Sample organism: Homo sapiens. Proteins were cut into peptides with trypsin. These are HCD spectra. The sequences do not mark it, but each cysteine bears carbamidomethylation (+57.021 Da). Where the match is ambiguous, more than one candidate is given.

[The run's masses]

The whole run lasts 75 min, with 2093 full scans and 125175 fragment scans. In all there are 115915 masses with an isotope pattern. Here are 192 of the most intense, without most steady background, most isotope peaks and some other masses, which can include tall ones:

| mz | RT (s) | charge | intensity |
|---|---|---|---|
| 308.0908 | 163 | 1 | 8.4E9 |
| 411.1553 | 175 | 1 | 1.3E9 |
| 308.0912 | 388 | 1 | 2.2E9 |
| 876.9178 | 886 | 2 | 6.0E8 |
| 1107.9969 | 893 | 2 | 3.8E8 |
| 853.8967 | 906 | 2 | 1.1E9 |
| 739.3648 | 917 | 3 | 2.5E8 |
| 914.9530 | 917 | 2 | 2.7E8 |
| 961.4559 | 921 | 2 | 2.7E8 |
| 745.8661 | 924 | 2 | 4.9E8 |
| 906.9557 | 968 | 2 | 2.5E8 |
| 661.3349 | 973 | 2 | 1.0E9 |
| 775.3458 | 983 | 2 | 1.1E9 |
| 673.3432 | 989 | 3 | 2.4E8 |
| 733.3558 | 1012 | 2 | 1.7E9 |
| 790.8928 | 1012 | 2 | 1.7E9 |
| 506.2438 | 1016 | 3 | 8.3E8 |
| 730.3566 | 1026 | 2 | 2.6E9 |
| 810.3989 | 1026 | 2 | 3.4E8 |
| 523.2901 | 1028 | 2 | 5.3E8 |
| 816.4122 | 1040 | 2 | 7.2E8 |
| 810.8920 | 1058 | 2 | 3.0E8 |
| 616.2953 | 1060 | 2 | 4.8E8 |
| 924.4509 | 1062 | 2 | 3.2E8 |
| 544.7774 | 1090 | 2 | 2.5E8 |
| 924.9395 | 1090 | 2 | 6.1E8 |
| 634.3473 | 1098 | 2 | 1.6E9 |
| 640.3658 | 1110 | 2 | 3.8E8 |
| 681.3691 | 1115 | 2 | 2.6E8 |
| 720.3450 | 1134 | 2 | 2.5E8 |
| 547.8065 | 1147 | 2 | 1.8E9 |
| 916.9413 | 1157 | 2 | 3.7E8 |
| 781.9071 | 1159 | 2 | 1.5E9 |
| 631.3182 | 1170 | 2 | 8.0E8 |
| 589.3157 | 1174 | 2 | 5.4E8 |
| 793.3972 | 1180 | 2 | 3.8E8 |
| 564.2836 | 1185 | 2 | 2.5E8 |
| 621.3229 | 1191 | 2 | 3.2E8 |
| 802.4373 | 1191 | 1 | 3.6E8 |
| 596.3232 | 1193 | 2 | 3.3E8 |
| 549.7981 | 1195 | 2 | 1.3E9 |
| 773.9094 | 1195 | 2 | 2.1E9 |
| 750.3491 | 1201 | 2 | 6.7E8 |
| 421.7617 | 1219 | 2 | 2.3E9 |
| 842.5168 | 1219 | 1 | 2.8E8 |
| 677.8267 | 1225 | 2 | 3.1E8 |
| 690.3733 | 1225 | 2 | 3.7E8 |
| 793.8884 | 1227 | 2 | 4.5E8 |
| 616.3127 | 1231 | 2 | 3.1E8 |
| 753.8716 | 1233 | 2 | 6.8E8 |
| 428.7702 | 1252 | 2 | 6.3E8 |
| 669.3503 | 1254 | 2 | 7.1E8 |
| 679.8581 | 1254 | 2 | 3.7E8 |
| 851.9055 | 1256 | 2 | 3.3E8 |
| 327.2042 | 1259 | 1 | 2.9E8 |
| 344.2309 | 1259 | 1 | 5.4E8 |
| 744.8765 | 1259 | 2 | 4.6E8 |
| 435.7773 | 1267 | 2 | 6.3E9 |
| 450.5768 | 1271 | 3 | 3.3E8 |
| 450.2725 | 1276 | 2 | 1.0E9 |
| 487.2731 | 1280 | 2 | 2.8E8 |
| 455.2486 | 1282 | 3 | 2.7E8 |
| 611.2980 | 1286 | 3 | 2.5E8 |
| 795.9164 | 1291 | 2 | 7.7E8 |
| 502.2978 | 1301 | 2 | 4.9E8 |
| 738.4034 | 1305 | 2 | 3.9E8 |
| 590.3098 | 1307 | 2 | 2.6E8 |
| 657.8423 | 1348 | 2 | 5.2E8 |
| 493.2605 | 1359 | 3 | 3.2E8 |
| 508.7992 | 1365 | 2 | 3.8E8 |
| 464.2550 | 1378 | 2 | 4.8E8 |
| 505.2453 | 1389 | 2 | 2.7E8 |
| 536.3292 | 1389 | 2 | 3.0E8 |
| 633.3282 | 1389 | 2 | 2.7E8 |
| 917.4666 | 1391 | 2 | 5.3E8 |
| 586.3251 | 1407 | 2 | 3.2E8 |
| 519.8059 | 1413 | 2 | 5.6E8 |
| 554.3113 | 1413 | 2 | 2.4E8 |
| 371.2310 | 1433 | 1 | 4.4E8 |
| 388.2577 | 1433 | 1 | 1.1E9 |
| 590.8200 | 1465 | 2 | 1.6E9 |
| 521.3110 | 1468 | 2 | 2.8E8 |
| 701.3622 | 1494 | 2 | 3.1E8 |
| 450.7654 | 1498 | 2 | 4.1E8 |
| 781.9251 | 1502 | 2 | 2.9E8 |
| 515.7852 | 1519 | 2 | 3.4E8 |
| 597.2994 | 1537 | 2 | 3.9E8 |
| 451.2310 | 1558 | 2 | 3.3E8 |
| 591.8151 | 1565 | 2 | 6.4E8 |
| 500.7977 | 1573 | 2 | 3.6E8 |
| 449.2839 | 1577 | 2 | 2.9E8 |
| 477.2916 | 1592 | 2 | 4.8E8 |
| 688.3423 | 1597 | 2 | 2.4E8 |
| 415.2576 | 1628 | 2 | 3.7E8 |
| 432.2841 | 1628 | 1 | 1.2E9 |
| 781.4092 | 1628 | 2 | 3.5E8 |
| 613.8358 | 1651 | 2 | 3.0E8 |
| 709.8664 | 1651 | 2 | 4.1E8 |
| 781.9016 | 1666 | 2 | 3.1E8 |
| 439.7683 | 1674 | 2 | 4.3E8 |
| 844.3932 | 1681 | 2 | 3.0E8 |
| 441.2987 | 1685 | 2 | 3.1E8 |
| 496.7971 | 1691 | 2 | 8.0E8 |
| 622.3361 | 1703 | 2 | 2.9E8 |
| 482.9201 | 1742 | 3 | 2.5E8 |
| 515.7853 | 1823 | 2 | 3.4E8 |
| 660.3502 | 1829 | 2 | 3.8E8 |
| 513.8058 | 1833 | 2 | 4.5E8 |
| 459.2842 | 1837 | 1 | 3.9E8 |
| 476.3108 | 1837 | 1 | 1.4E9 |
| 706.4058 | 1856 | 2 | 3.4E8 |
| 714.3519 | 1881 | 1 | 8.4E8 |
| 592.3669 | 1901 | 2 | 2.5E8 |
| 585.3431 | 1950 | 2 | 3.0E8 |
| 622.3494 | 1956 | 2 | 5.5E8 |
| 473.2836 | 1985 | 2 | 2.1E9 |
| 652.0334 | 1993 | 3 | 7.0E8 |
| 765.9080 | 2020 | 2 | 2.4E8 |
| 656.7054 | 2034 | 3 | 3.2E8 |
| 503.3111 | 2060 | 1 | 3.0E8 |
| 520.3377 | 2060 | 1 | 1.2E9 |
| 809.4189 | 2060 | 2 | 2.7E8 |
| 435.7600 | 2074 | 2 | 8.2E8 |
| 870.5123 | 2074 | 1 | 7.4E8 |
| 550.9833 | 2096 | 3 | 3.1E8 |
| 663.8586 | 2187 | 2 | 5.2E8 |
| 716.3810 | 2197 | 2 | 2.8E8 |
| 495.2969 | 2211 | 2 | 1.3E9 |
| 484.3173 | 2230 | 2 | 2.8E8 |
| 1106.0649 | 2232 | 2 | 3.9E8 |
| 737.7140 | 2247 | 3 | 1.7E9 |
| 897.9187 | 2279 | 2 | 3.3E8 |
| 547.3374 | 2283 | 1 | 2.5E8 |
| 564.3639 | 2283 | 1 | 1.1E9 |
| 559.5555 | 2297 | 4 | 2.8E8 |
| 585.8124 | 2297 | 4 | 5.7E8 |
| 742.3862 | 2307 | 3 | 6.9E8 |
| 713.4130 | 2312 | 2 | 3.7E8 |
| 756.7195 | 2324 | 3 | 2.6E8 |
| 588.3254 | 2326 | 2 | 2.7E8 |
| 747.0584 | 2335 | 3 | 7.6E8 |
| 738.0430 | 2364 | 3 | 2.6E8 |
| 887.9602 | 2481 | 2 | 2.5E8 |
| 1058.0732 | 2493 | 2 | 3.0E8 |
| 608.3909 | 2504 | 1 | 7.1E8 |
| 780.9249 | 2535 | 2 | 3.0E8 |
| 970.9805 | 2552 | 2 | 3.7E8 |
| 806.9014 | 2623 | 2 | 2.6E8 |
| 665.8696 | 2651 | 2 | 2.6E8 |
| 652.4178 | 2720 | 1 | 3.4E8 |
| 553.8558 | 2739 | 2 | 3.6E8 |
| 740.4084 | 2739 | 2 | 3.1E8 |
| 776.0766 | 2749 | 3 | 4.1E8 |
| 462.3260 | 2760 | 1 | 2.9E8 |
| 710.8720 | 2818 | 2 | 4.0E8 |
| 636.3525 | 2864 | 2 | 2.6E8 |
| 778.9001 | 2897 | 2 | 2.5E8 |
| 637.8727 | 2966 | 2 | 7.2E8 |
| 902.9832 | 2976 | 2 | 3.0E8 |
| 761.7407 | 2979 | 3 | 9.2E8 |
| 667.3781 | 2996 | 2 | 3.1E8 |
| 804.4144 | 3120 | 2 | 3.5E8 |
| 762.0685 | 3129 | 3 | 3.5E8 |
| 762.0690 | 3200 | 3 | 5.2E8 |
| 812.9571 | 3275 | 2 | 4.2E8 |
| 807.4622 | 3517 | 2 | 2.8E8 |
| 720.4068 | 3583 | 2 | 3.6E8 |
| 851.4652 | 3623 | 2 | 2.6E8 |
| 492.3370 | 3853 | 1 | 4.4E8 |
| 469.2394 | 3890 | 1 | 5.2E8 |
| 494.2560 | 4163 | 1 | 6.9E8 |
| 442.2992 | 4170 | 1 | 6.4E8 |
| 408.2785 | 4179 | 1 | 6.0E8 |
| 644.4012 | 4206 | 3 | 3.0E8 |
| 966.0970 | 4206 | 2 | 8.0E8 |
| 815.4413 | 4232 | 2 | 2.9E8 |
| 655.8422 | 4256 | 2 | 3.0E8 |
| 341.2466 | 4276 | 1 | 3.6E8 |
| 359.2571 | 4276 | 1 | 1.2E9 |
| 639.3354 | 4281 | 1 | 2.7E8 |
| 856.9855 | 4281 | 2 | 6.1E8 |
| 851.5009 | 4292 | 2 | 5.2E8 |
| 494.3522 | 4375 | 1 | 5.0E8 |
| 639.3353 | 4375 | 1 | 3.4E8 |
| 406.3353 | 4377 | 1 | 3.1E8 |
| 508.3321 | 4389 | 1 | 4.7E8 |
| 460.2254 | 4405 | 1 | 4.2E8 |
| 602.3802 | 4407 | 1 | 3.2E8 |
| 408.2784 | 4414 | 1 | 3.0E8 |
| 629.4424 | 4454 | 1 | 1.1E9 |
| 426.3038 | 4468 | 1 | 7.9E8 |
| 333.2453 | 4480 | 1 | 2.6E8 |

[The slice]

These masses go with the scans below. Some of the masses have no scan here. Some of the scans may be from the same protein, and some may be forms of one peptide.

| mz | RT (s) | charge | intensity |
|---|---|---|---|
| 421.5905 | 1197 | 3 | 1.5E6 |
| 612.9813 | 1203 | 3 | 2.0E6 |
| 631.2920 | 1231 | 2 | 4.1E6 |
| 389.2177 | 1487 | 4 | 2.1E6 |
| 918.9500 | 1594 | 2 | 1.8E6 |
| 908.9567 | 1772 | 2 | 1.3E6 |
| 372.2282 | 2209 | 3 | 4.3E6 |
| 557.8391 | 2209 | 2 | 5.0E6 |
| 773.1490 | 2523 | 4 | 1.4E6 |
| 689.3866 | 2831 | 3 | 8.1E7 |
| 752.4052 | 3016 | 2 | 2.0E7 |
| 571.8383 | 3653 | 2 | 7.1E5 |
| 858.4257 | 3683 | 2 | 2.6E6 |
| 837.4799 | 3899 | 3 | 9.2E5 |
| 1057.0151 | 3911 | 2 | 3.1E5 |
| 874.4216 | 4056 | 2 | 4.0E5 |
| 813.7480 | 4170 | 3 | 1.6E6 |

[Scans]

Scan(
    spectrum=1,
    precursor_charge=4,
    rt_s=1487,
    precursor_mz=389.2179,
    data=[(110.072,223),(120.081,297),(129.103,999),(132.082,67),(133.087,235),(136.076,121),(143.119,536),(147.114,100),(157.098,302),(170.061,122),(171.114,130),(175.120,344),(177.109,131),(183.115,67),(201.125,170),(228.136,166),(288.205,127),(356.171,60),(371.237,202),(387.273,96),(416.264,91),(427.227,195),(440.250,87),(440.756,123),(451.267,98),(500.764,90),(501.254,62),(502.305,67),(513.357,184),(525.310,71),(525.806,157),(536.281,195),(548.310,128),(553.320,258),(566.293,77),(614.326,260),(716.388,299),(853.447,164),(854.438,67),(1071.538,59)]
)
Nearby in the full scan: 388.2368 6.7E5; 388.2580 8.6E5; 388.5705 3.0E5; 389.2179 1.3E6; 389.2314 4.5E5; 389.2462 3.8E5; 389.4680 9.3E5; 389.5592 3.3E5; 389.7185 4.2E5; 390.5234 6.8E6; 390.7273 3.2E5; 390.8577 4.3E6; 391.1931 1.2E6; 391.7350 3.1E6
Potential peptides: {"GVAVGVAFHYHLQR": "very strong"}
Explained peaks: 129.103 is a2 | 143.119 is int VA-CO | 175.120 is y1 | 157.098 is b2 | 716.388 is y5 | 120.081 is imm. F | 614.326 is y10 2+ | 553.320 is y4 | 110.072 is imm. H | 536.281 is y8 2+ | 427.227 is y6 2+ | 228.136 is b3 | 853.447 is y6 | 171.114 is int VA | 136.076 is imm. Y | 416.264 is y3 | 500.764 is y7 2+ | 356.171 is int AFH

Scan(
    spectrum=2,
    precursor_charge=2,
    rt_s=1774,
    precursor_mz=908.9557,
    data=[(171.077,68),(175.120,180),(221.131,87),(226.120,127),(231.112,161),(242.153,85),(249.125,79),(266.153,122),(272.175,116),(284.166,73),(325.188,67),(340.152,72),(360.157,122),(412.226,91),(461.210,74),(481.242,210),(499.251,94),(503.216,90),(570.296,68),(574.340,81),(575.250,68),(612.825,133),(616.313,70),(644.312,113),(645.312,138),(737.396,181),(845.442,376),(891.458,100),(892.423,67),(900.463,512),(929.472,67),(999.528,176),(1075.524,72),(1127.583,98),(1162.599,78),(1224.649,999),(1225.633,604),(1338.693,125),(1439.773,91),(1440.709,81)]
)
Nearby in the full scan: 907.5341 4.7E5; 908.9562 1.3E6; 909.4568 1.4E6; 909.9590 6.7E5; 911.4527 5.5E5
Potential peptides: {"FTETNPQVYYQASLR": "very strong"}
Explained peaks: 1224.649 is y10 | 900.463 is y7 | 737.396 is y6 | 175.120 is y1 | 999.528 is y8 | 231.112 is b2-H2O | 612.825 is y10 2+ | 226.120 is int PQ | 1338.693 is y11 | 360.157 is b3-H2O | 1127.583 is y9 | 221.131 is a2 | 574.340 is y5 | 249.125 is b2 | 461.210 is b4-H2O | 575.250 is b5-H2O | 325.188 is int PQV

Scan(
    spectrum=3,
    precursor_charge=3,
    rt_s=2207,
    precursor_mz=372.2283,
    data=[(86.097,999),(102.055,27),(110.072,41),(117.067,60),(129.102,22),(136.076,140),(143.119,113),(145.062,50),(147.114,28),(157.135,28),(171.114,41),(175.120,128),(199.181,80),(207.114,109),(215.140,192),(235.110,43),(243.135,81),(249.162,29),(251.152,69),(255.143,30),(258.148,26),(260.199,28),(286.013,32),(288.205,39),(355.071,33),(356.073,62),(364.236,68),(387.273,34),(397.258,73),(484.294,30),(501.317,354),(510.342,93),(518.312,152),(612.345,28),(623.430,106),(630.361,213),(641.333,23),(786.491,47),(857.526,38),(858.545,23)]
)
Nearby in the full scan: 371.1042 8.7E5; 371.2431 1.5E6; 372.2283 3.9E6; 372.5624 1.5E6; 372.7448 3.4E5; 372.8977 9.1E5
Potential peptides: {"SGIAYILHLK": "very strong"}
Explained peaks: 86.097 is imm. L/I | 136.076 is imm. Y | 143.119 is int GI-CO | 207.114 is int AY-CO | 623.430 is y5 | 510.342 is y4 | 397.258 is y3 | 251.152 is int LH | 364.236 is int ILH | 117.067 is a2 | 145.062 is b2 | 786.491 is y6 | 235.110 is int AY | 171.114 is int GI | 110.072 is imm. H | 857.526 is y7 | 260.199 is y2 | 147.114 is y1 | 258.148 is b3 | 129.102 is y1-H2O

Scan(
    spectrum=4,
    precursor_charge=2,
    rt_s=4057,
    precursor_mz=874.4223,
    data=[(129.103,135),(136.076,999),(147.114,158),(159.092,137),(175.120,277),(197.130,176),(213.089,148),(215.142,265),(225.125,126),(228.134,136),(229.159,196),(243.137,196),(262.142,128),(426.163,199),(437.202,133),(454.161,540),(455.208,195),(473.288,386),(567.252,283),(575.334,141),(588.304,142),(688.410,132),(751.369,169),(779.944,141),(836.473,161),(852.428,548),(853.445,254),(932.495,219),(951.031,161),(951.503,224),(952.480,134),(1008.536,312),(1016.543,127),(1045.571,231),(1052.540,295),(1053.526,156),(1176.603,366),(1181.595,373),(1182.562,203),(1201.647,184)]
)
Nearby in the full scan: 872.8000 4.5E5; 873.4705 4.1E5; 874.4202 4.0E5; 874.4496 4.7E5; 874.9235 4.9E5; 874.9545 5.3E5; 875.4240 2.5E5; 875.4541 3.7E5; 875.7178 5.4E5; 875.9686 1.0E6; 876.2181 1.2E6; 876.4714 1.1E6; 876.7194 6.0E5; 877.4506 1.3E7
Potential peptides: {"[+27.9949]-FDYIETVTYDGIQR": "strong"}
Explained peaks: 136.076 is imm. Y | 852.428 is y7 | 454.161 is b3 | 473.288 is y4 | 1181.595 is y10 | 1052.540 is y9 | 567.252 is b4 | 175.120 is y1 | 215.142 is int IE-CO | 951.503 is y8 | 426.163 is a3 | 243.137 is int IE | 751.369 is y6 | 588.304 is y5 | 225.125 is int IE-H2O

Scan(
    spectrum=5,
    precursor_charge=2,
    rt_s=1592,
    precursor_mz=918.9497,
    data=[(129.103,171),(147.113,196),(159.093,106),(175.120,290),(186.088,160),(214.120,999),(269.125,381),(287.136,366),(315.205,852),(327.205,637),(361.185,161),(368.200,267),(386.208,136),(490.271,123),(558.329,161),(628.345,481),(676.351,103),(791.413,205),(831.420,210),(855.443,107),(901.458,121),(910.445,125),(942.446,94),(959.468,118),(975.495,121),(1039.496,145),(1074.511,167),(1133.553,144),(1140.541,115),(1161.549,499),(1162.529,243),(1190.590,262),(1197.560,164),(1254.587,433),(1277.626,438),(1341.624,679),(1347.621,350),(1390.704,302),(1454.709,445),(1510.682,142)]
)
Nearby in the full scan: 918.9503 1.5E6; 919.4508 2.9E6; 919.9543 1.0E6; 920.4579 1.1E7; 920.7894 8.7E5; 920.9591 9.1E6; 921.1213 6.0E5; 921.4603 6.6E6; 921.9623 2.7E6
Potential peptides: {"GK[+27.9949]LYWSDQGTDSGVPAK": "moderate", "[+27.9949]-GKLYWSDQGTDSGVPAK": "very weak"}
Localization is not certain.
Explained peaks (first sequence): 214.120 is b2 | 315.205 is y3 | 327.205 is b3 | 1161.549 is y12 | 269.125 is int QGT-H2O | 287.136 is int QGT | 1347.621 is y13 | 831.420 is y9 | 147.113 is y1 | 129.103 is y1-H2O | 1074.511 is y11 | 558.329 is y6 | 186.088 is int QG | 1510.682 is y14 | 910.445 is precursor-NH3 2+ | 490.271 is b4 | 959.468 is y10 | 159.093 is imm. W | 676.351 is b5 | 942.446 is y10-NH3

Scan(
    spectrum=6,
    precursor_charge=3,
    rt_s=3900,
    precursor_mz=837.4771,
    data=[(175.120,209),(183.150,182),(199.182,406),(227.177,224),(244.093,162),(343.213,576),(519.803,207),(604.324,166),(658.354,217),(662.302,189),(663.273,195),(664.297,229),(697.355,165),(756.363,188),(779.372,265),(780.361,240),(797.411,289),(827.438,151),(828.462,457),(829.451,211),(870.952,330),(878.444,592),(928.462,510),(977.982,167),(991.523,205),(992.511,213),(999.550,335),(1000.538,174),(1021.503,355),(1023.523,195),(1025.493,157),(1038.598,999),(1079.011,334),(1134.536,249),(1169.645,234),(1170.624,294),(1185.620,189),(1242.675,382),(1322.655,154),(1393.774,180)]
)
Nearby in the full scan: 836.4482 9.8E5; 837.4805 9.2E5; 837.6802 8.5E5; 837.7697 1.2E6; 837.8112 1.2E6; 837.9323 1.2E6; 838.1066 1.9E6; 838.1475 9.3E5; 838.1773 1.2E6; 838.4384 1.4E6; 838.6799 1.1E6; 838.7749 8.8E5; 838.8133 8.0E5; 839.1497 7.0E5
Potential peptides: unknown

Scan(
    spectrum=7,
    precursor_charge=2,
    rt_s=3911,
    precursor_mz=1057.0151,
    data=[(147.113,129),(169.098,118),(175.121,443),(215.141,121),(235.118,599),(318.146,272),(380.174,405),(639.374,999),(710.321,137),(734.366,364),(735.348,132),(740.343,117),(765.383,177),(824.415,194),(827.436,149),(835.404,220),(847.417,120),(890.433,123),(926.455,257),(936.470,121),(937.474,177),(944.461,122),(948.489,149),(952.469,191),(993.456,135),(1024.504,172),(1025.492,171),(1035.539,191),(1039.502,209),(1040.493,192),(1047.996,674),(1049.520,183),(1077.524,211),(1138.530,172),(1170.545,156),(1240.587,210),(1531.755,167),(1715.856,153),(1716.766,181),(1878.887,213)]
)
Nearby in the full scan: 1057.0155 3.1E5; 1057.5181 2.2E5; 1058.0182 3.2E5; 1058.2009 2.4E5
Potential peptides: {"HPYALTLFEDSVYWTDR": "strong"}
Explained peaks: 1047.996 is precursor-H2O 2+ | 235.118 is b2 | 175.121 is y1 | 380.174 is b3-H2O | 926.455 is y7 | 1878.887 is y15 | 1715.856 is y14 | 740.343 is y5

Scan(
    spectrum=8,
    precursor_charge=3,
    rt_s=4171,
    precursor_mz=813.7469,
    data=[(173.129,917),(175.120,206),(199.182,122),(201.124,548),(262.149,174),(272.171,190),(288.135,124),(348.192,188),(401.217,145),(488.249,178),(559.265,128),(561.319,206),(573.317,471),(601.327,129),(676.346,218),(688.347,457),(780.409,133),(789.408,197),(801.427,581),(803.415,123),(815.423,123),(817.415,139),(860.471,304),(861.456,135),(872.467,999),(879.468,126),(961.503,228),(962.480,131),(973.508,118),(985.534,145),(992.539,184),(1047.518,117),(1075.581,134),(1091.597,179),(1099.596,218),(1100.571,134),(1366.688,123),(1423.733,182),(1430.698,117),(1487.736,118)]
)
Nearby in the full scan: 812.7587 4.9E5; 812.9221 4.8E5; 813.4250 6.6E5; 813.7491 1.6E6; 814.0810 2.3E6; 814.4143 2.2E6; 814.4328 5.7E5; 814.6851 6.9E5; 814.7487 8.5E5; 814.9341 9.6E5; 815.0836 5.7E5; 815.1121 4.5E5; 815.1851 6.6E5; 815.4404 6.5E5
Potential peptides: {"TVFASISM[+15.9949]VGPS[+27.9949]MNLALDWISR": "very weak"}
Explained peaks: 173.129 is a2 | 201.124 is b2 | 860.471 is y7 | 676.346 is y5 | 175.120 is y1 | 561.319 is y4 | 348.192 is b3 | 488.249 is b5-H2O | 262.149 is y2 | 401.217 is b4-H2O | 601.327 is b6-H2O | 1487.736 is y13 | 1430.698 is y12

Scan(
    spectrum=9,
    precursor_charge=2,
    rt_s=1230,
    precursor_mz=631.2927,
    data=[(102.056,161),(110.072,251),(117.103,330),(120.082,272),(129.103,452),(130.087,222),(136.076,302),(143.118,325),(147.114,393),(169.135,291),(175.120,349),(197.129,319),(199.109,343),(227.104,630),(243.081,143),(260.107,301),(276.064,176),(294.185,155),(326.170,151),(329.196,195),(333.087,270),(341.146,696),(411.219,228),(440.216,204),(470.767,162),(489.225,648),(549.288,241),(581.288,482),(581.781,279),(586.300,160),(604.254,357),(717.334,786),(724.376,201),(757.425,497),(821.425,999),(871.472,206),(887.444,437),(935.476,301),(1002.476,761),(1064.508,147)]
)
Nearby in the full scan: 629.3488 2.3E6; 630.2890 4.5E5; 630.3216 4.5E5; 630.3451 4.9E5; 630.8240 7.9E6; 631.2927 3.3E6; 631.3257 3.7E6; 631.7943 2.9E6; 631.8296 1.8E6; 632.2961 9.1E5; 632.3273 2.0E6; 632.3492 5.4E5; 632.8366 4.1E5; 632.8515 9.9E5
Potential peptides: {"VCDGILDCPGR": "very strong"}
Explained peaks: 717.334 is y6 | 1002.476 is y9 | 489.225 is y4 | 887.444 is y8 | 604.254 is y5 | 175.120 is y1 | 260.107 is b2 | 333.087 is int CDG | 329.196 is y3
Probable second peptide in the scan: VPENPPSM[+15.9949]VFK (2+), giving 147.114 is y1 | 197.129 is b2 | 326.170 is b3 | 440.216 is b4 | 724.376 is y6 | 821.425 is y7 | 935.476 is y8 | 1064.508 is y9

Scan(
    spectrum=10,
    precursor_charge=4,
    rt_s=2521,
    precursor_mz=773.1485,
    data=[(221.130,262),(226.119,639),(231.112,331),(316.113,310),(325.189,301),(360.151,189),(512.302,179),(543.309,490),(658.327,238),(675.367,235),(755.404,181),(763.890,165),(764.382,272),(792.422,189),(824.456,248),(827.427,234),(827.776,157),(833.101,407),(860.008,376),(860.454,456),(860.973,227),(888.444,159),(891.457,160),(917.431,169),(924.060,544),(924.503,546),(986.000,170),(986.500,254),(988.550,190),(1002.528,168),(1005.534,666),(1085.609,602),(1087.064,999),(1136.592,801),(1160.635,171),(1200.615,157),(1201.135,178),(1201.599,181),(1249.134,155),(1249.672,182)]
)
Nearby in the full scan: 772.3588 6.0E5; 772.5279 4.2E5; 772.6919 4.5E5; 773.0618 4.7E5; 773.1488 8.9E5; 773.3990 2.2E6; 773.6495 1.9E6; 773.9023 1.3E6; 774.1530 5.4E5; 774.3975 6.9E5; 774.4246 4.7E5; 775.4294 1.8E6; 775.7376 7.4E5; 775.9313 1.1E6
Potential peptides: {"FTETNPQVYYQASLRPYGVTVYHSLR": "strong"}
Explained peaks: 1087.064 is y18 2+ | 1136.592 is y19 2+ | 1005.534 is y17 2+ | 226.119 is int PQ | 833.101 is y21 3+ | 231.112 is b2-H2O | 325.189 is int PQV | 221.130 is a2 | 824.456 is y14 2+ | 658.327 is y5-NH3 | 675.367 is y5 | 360.151 is b3-H2O | 512.302 is y4 | 917.431 is b8 | 1200.615 is y20 2+ | 1249.134 is y21 2+

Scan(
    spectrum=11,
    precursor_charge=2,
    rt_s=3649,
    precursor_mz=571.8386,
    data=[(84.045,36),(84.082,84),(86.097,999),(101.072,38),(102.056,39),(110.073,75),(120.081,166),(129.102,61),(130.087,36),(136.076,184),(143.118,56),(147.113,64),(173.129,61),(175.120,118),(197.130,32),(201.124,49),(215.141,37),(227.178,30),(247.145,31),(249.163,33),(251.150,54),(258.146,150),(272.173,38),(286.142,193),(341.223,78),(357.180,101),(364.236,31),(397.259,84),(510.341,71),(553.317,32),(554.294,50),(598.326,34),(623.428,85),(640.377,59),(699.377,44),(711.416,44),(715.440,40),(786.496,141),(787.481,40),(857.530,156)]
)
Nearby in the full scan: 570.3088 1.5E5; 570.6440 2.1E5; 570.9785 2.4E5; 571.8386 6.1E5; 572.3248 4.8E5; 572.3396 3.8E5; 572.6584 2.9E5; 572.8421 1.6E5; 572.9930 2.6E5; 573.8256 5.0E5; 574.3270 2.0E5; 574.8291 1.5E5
Against scan 3, the neutral mass is about 28.00 Da heavier. Shared peaks include scan 3's y1, y3, y4, y5, y6 and y7. Shifted by that mass: that scan's b3 to 286.142.
Potential peptides: {"[+27.9949]-SGIAYILHLK": "strong"}
Explained peaks: 86.097 is imm. L/I | 286.142 is b3 | 136.076 is imm. Y | 857.530 is y7 | 258.146 is a3 | 786.496 is y6 | 357.180 is b4 | 623.428 is y5 | 84.082 is imm. K-NH3 | 397.259 is y3 | 110.073 is imm. H | 510.341 is y4 | 147.113 is y1 | 129.102 is y1-H2O | 251.150 is int LH | 130.087 is y1-NH3 | 364.236 is int ILH | 227.178 is int IL

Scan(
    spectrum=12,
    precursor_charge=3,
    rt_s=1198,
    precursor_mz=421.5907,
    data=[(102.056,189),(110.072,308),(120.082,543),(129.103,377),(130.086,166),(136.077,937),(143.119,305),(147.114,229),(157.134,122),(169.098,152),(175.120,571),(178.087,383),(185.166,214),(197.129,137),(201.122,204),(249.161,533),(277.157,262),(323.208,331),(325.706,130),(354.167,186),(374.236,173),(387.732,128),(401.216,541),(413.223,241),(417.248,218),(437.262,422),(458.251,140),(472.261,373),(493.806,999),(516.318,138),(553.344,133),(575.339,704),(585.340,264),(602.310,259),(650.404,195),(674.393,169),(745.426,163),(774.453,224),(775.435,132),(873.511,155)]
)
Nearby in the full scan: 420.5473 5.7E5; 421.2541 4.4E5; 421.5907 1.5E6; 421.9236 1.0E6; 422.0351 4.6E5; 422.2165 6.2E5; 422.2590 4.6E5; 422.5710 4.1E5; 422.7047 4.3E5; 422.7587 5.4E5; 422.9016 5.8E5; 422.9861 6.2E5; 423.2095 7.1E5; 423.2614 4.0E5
Potential peptides: {"IYLVETK[+28.0313]VNR": "strong"}
Explained peaks: 493.806 is y8 2+ | 136.077 is imm. Y | 575.339 is y9 2+ | 175.120 is y1 | 249.161 is a2 | 437.262 is y7 2+ | 323.208 is y5 2+ | 277.157 is b2 | 774.453 is y6 | 102.056 is imm. E | 873.511 is y7 | 387.732 is y6 2+

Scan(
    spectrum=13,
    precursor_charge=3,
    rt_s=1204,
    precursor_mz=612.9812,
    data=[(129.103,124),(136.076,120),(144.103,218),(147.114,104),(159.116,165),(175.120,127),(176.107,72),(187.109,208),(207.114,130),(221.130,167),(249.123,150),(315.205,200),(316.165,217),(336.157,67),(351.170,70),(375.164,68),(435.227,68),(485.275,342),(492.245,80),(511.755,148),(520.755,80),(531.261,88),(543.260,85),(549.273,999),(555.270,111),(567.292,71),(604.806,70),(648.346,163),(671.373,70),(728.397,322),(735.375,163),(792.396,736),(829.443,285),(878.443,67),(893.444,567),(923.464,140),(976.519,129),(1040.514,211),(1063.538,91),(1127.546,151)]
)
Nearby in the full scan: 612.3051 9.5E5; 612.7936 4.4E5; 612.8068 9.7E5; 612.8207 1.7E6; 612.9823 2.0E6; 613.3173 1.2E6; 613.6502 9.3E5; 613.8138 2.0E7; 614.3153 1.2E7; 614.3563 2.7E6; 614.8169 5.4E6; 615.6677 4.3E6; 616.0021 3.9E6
Potential peptides: no peptide assigned

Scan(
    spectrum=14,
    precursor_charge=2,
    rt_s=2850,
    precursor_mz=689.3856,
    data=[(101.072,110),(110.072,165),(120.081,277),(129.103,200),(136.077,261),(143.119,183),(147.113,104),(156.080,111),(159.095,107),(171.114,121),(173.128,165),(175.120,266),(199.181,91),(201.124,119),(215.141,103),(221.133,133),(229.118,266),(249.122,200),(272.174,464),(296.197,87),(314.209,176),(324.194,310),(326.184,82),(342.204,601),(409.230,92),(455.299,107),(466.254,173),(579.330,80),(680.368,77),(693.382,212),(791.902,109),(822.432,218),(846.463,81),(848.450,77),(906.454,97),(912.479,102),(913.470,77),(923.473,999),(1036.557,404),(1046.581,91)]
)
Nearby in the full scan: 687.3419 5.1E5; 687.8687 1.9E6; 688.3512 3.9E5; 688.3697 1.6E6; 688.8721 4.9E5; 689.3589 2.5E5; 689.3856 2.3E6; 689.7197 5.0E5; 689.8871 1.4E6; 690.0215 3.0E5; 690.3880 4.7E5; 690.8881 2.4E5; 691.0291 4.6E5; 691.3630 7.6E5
Potential peptides: {"[+27.9949]-VTLITENLGHPR": "strong"}
Explained peaks: 923.473 is y8 | 342.204 is b3 | 272.174 is y2 | 1036.557 is y9 | 324.194 is b3-H2O | 175.120 is y1 | 229.118 is b2 | 822.432 is y7 | 693.382 is y6 | 143.119 is int LG-CO | 314.209 is a3 | 466.254 is y4 | 110.072 is imm. H | 171.114 is int LG | 201.124 is a2 | 215.141 is int TL | 906.454 is y8-NH3 | 409.230 is y3 | 680.368 is precursor-H2O 2+

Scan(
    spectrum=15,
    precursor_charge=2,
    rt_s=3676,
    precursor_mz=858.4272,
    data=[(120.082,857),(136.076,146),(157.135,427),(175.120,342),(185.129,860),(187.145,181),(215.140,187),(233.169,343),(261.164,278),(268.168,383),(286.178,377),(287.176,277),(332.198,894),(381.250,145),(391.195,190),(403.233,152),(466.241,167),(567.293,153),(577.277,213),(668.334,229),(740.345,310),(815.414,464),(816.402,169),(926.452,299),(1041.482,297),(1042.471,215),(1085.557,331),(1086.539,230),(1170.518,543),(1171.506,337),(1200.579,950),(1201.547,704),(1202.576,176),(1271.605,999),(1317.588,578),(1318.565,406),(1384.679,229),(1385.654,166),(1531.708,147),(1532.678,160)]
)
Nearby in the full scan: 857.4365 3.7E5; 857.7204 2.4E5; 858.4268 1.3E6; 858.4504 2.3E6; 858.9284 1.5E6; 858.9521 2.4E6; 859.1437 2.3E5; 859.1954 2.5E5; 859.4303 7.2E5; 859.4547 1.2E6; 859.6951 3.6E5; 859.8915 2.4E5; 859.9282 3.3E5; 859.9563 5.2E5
Relative to scan 7, this peptide measures about 397.18 Da lighter. Shared peaks include scan 7's y1, y5 and y7.
Potential peptides: {"ALTLFEDSVYWTDR": "very strong"}
Explained peaks: 185.129 is b2 | 120.082 is imm. F | 1317.588 is y10 | 1170.518 is y9 | 157.135 is a2 | 268.168 is b3-H2O | 286.178 is b3 | 233.169 is int LF-CO | 175.120 is y1 | 740.345 is y5 | 926.452 is y7 | 1041.482 is y8 | 261.164 is int LF | 577.277 is y4 | 391.195 is y3 | 215.140 is int LT | 187.145 is int LT-CO | 1531.708 is y12 | 136.076 is imm. Y | 381.250 is b4-H2O

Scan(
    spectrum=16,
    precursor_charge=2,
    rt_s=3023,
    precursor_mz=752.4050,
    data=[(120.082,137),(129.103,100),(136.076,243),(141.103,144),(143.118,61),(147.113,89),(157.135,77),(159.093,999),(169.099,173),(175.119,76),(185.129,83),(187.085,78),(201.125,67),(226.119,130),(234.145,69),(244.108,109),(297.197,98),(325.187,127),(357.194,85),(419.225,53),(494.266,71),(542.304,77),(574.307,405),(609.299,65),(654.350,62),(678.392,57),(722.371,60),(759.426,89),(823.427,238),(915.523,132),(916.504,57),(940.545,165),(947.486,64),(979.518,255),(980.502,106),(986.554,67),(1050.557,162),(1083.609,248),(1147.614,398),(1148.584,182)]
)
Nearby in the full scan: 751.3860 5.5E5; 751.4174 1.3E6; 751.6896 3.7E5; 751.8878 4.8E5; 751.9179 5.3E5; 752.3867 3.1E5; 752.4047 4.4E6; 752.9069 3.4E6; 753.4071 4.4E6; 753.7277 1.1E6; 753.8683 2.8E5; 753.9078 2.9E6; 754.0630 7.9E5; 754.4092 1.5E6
Potential peptides: {"LGWPAGVTLDM[+15.9949]ISK": "very strong"}
Explained peaks: 159.093 is imm. W | 574.307 is y11 2+ | 1147.614 is y11 | 979.518 is y9 | 1083.609 is y11-CH4SO | 823.427 is y7 | 169.099 is int PA | 1050.557 is y10 | 141.103 is int PA-CO | 915.523 is y9-CH4SO | 226.119 is int PAG | 325.187 is int PAGV | 244.108 is int GW | 129.103 is y1-H2O | 147.113 is y1 | 759.426 is y7-CH4SO | 357.194 is b3 | 494.266 is y4 | 234.145 is y2 | 201.125 is int VT | 986.554 is y10-CH4SO | 609.299 is y5 | 143.118 is a2 | 722.371 is y6

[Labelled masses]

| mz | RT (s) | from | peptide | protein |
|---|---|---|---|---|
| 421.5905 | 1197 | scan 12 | IYLVETK[+28.0313]VNR | LRP2 |
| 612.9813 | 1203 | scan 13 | unknown | - |
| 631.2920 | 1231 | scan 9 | VCDGILDCPGR | LRP2 |
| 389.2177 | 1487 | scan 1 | GVAVGVAFHYHLQR | LRP2 |
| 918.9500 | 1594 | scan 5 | GK[+27.9949]LYWSDQGTDSGVPAK (site uncertain) | LRP2 |
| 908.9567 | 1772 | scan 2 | FTETNPQVYYQASLR | LRP2 |
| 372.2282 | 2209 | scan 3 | SGIAYILHLK | LRP2 |
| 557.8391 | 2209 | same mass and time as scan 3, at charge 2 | SGIAYILHLK | LRP2 |
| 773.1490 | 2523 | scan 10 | FTETNPQVYYQASLRPYGVTVYHSLR | LRP2 |
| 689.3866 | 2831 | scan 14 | [+27.9949]-VTLITENLGHPR | LRP2 |
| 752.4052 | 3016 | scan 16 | LGWPAGVTLDM[+15.9949]ISK | LRP2 |
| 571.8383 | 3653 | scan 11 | [+27.9949]-SGIAYILHLK | LRP2 |
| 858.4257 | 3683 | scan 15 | ALTLFEDSVYWTDR | LRP2 |
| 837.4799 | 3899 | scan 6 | unknown | - |
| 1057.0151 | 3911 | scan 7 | HPYALTLFEDSVYWTDR | LRP2 |
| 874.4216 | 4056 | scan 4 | [+27.9949]-FDYIETVTYDGIQR | LRP2 |
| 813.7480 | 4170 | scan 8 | TVFASISM[+15.9949]VGPS[+27.9949]MNLALDWISR (only a guess) | LRP2, if the peptide is right |

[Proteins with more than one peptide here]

- Scans 1, 2, 3, 4, 5, 7, 9, 10, 11, 12, 14, 15 and 16: 12 peptides of Low-density lipoprotein receptor-related protein 2 (LRP2, P98164). These scans cover residues 285-295, 424-437, 481-490, 502-513, 556-569, 578-591, 630-655, 952-961, 1644-1660 and 1883-1899 of its 4655 residues. Scan 8 may belong here too.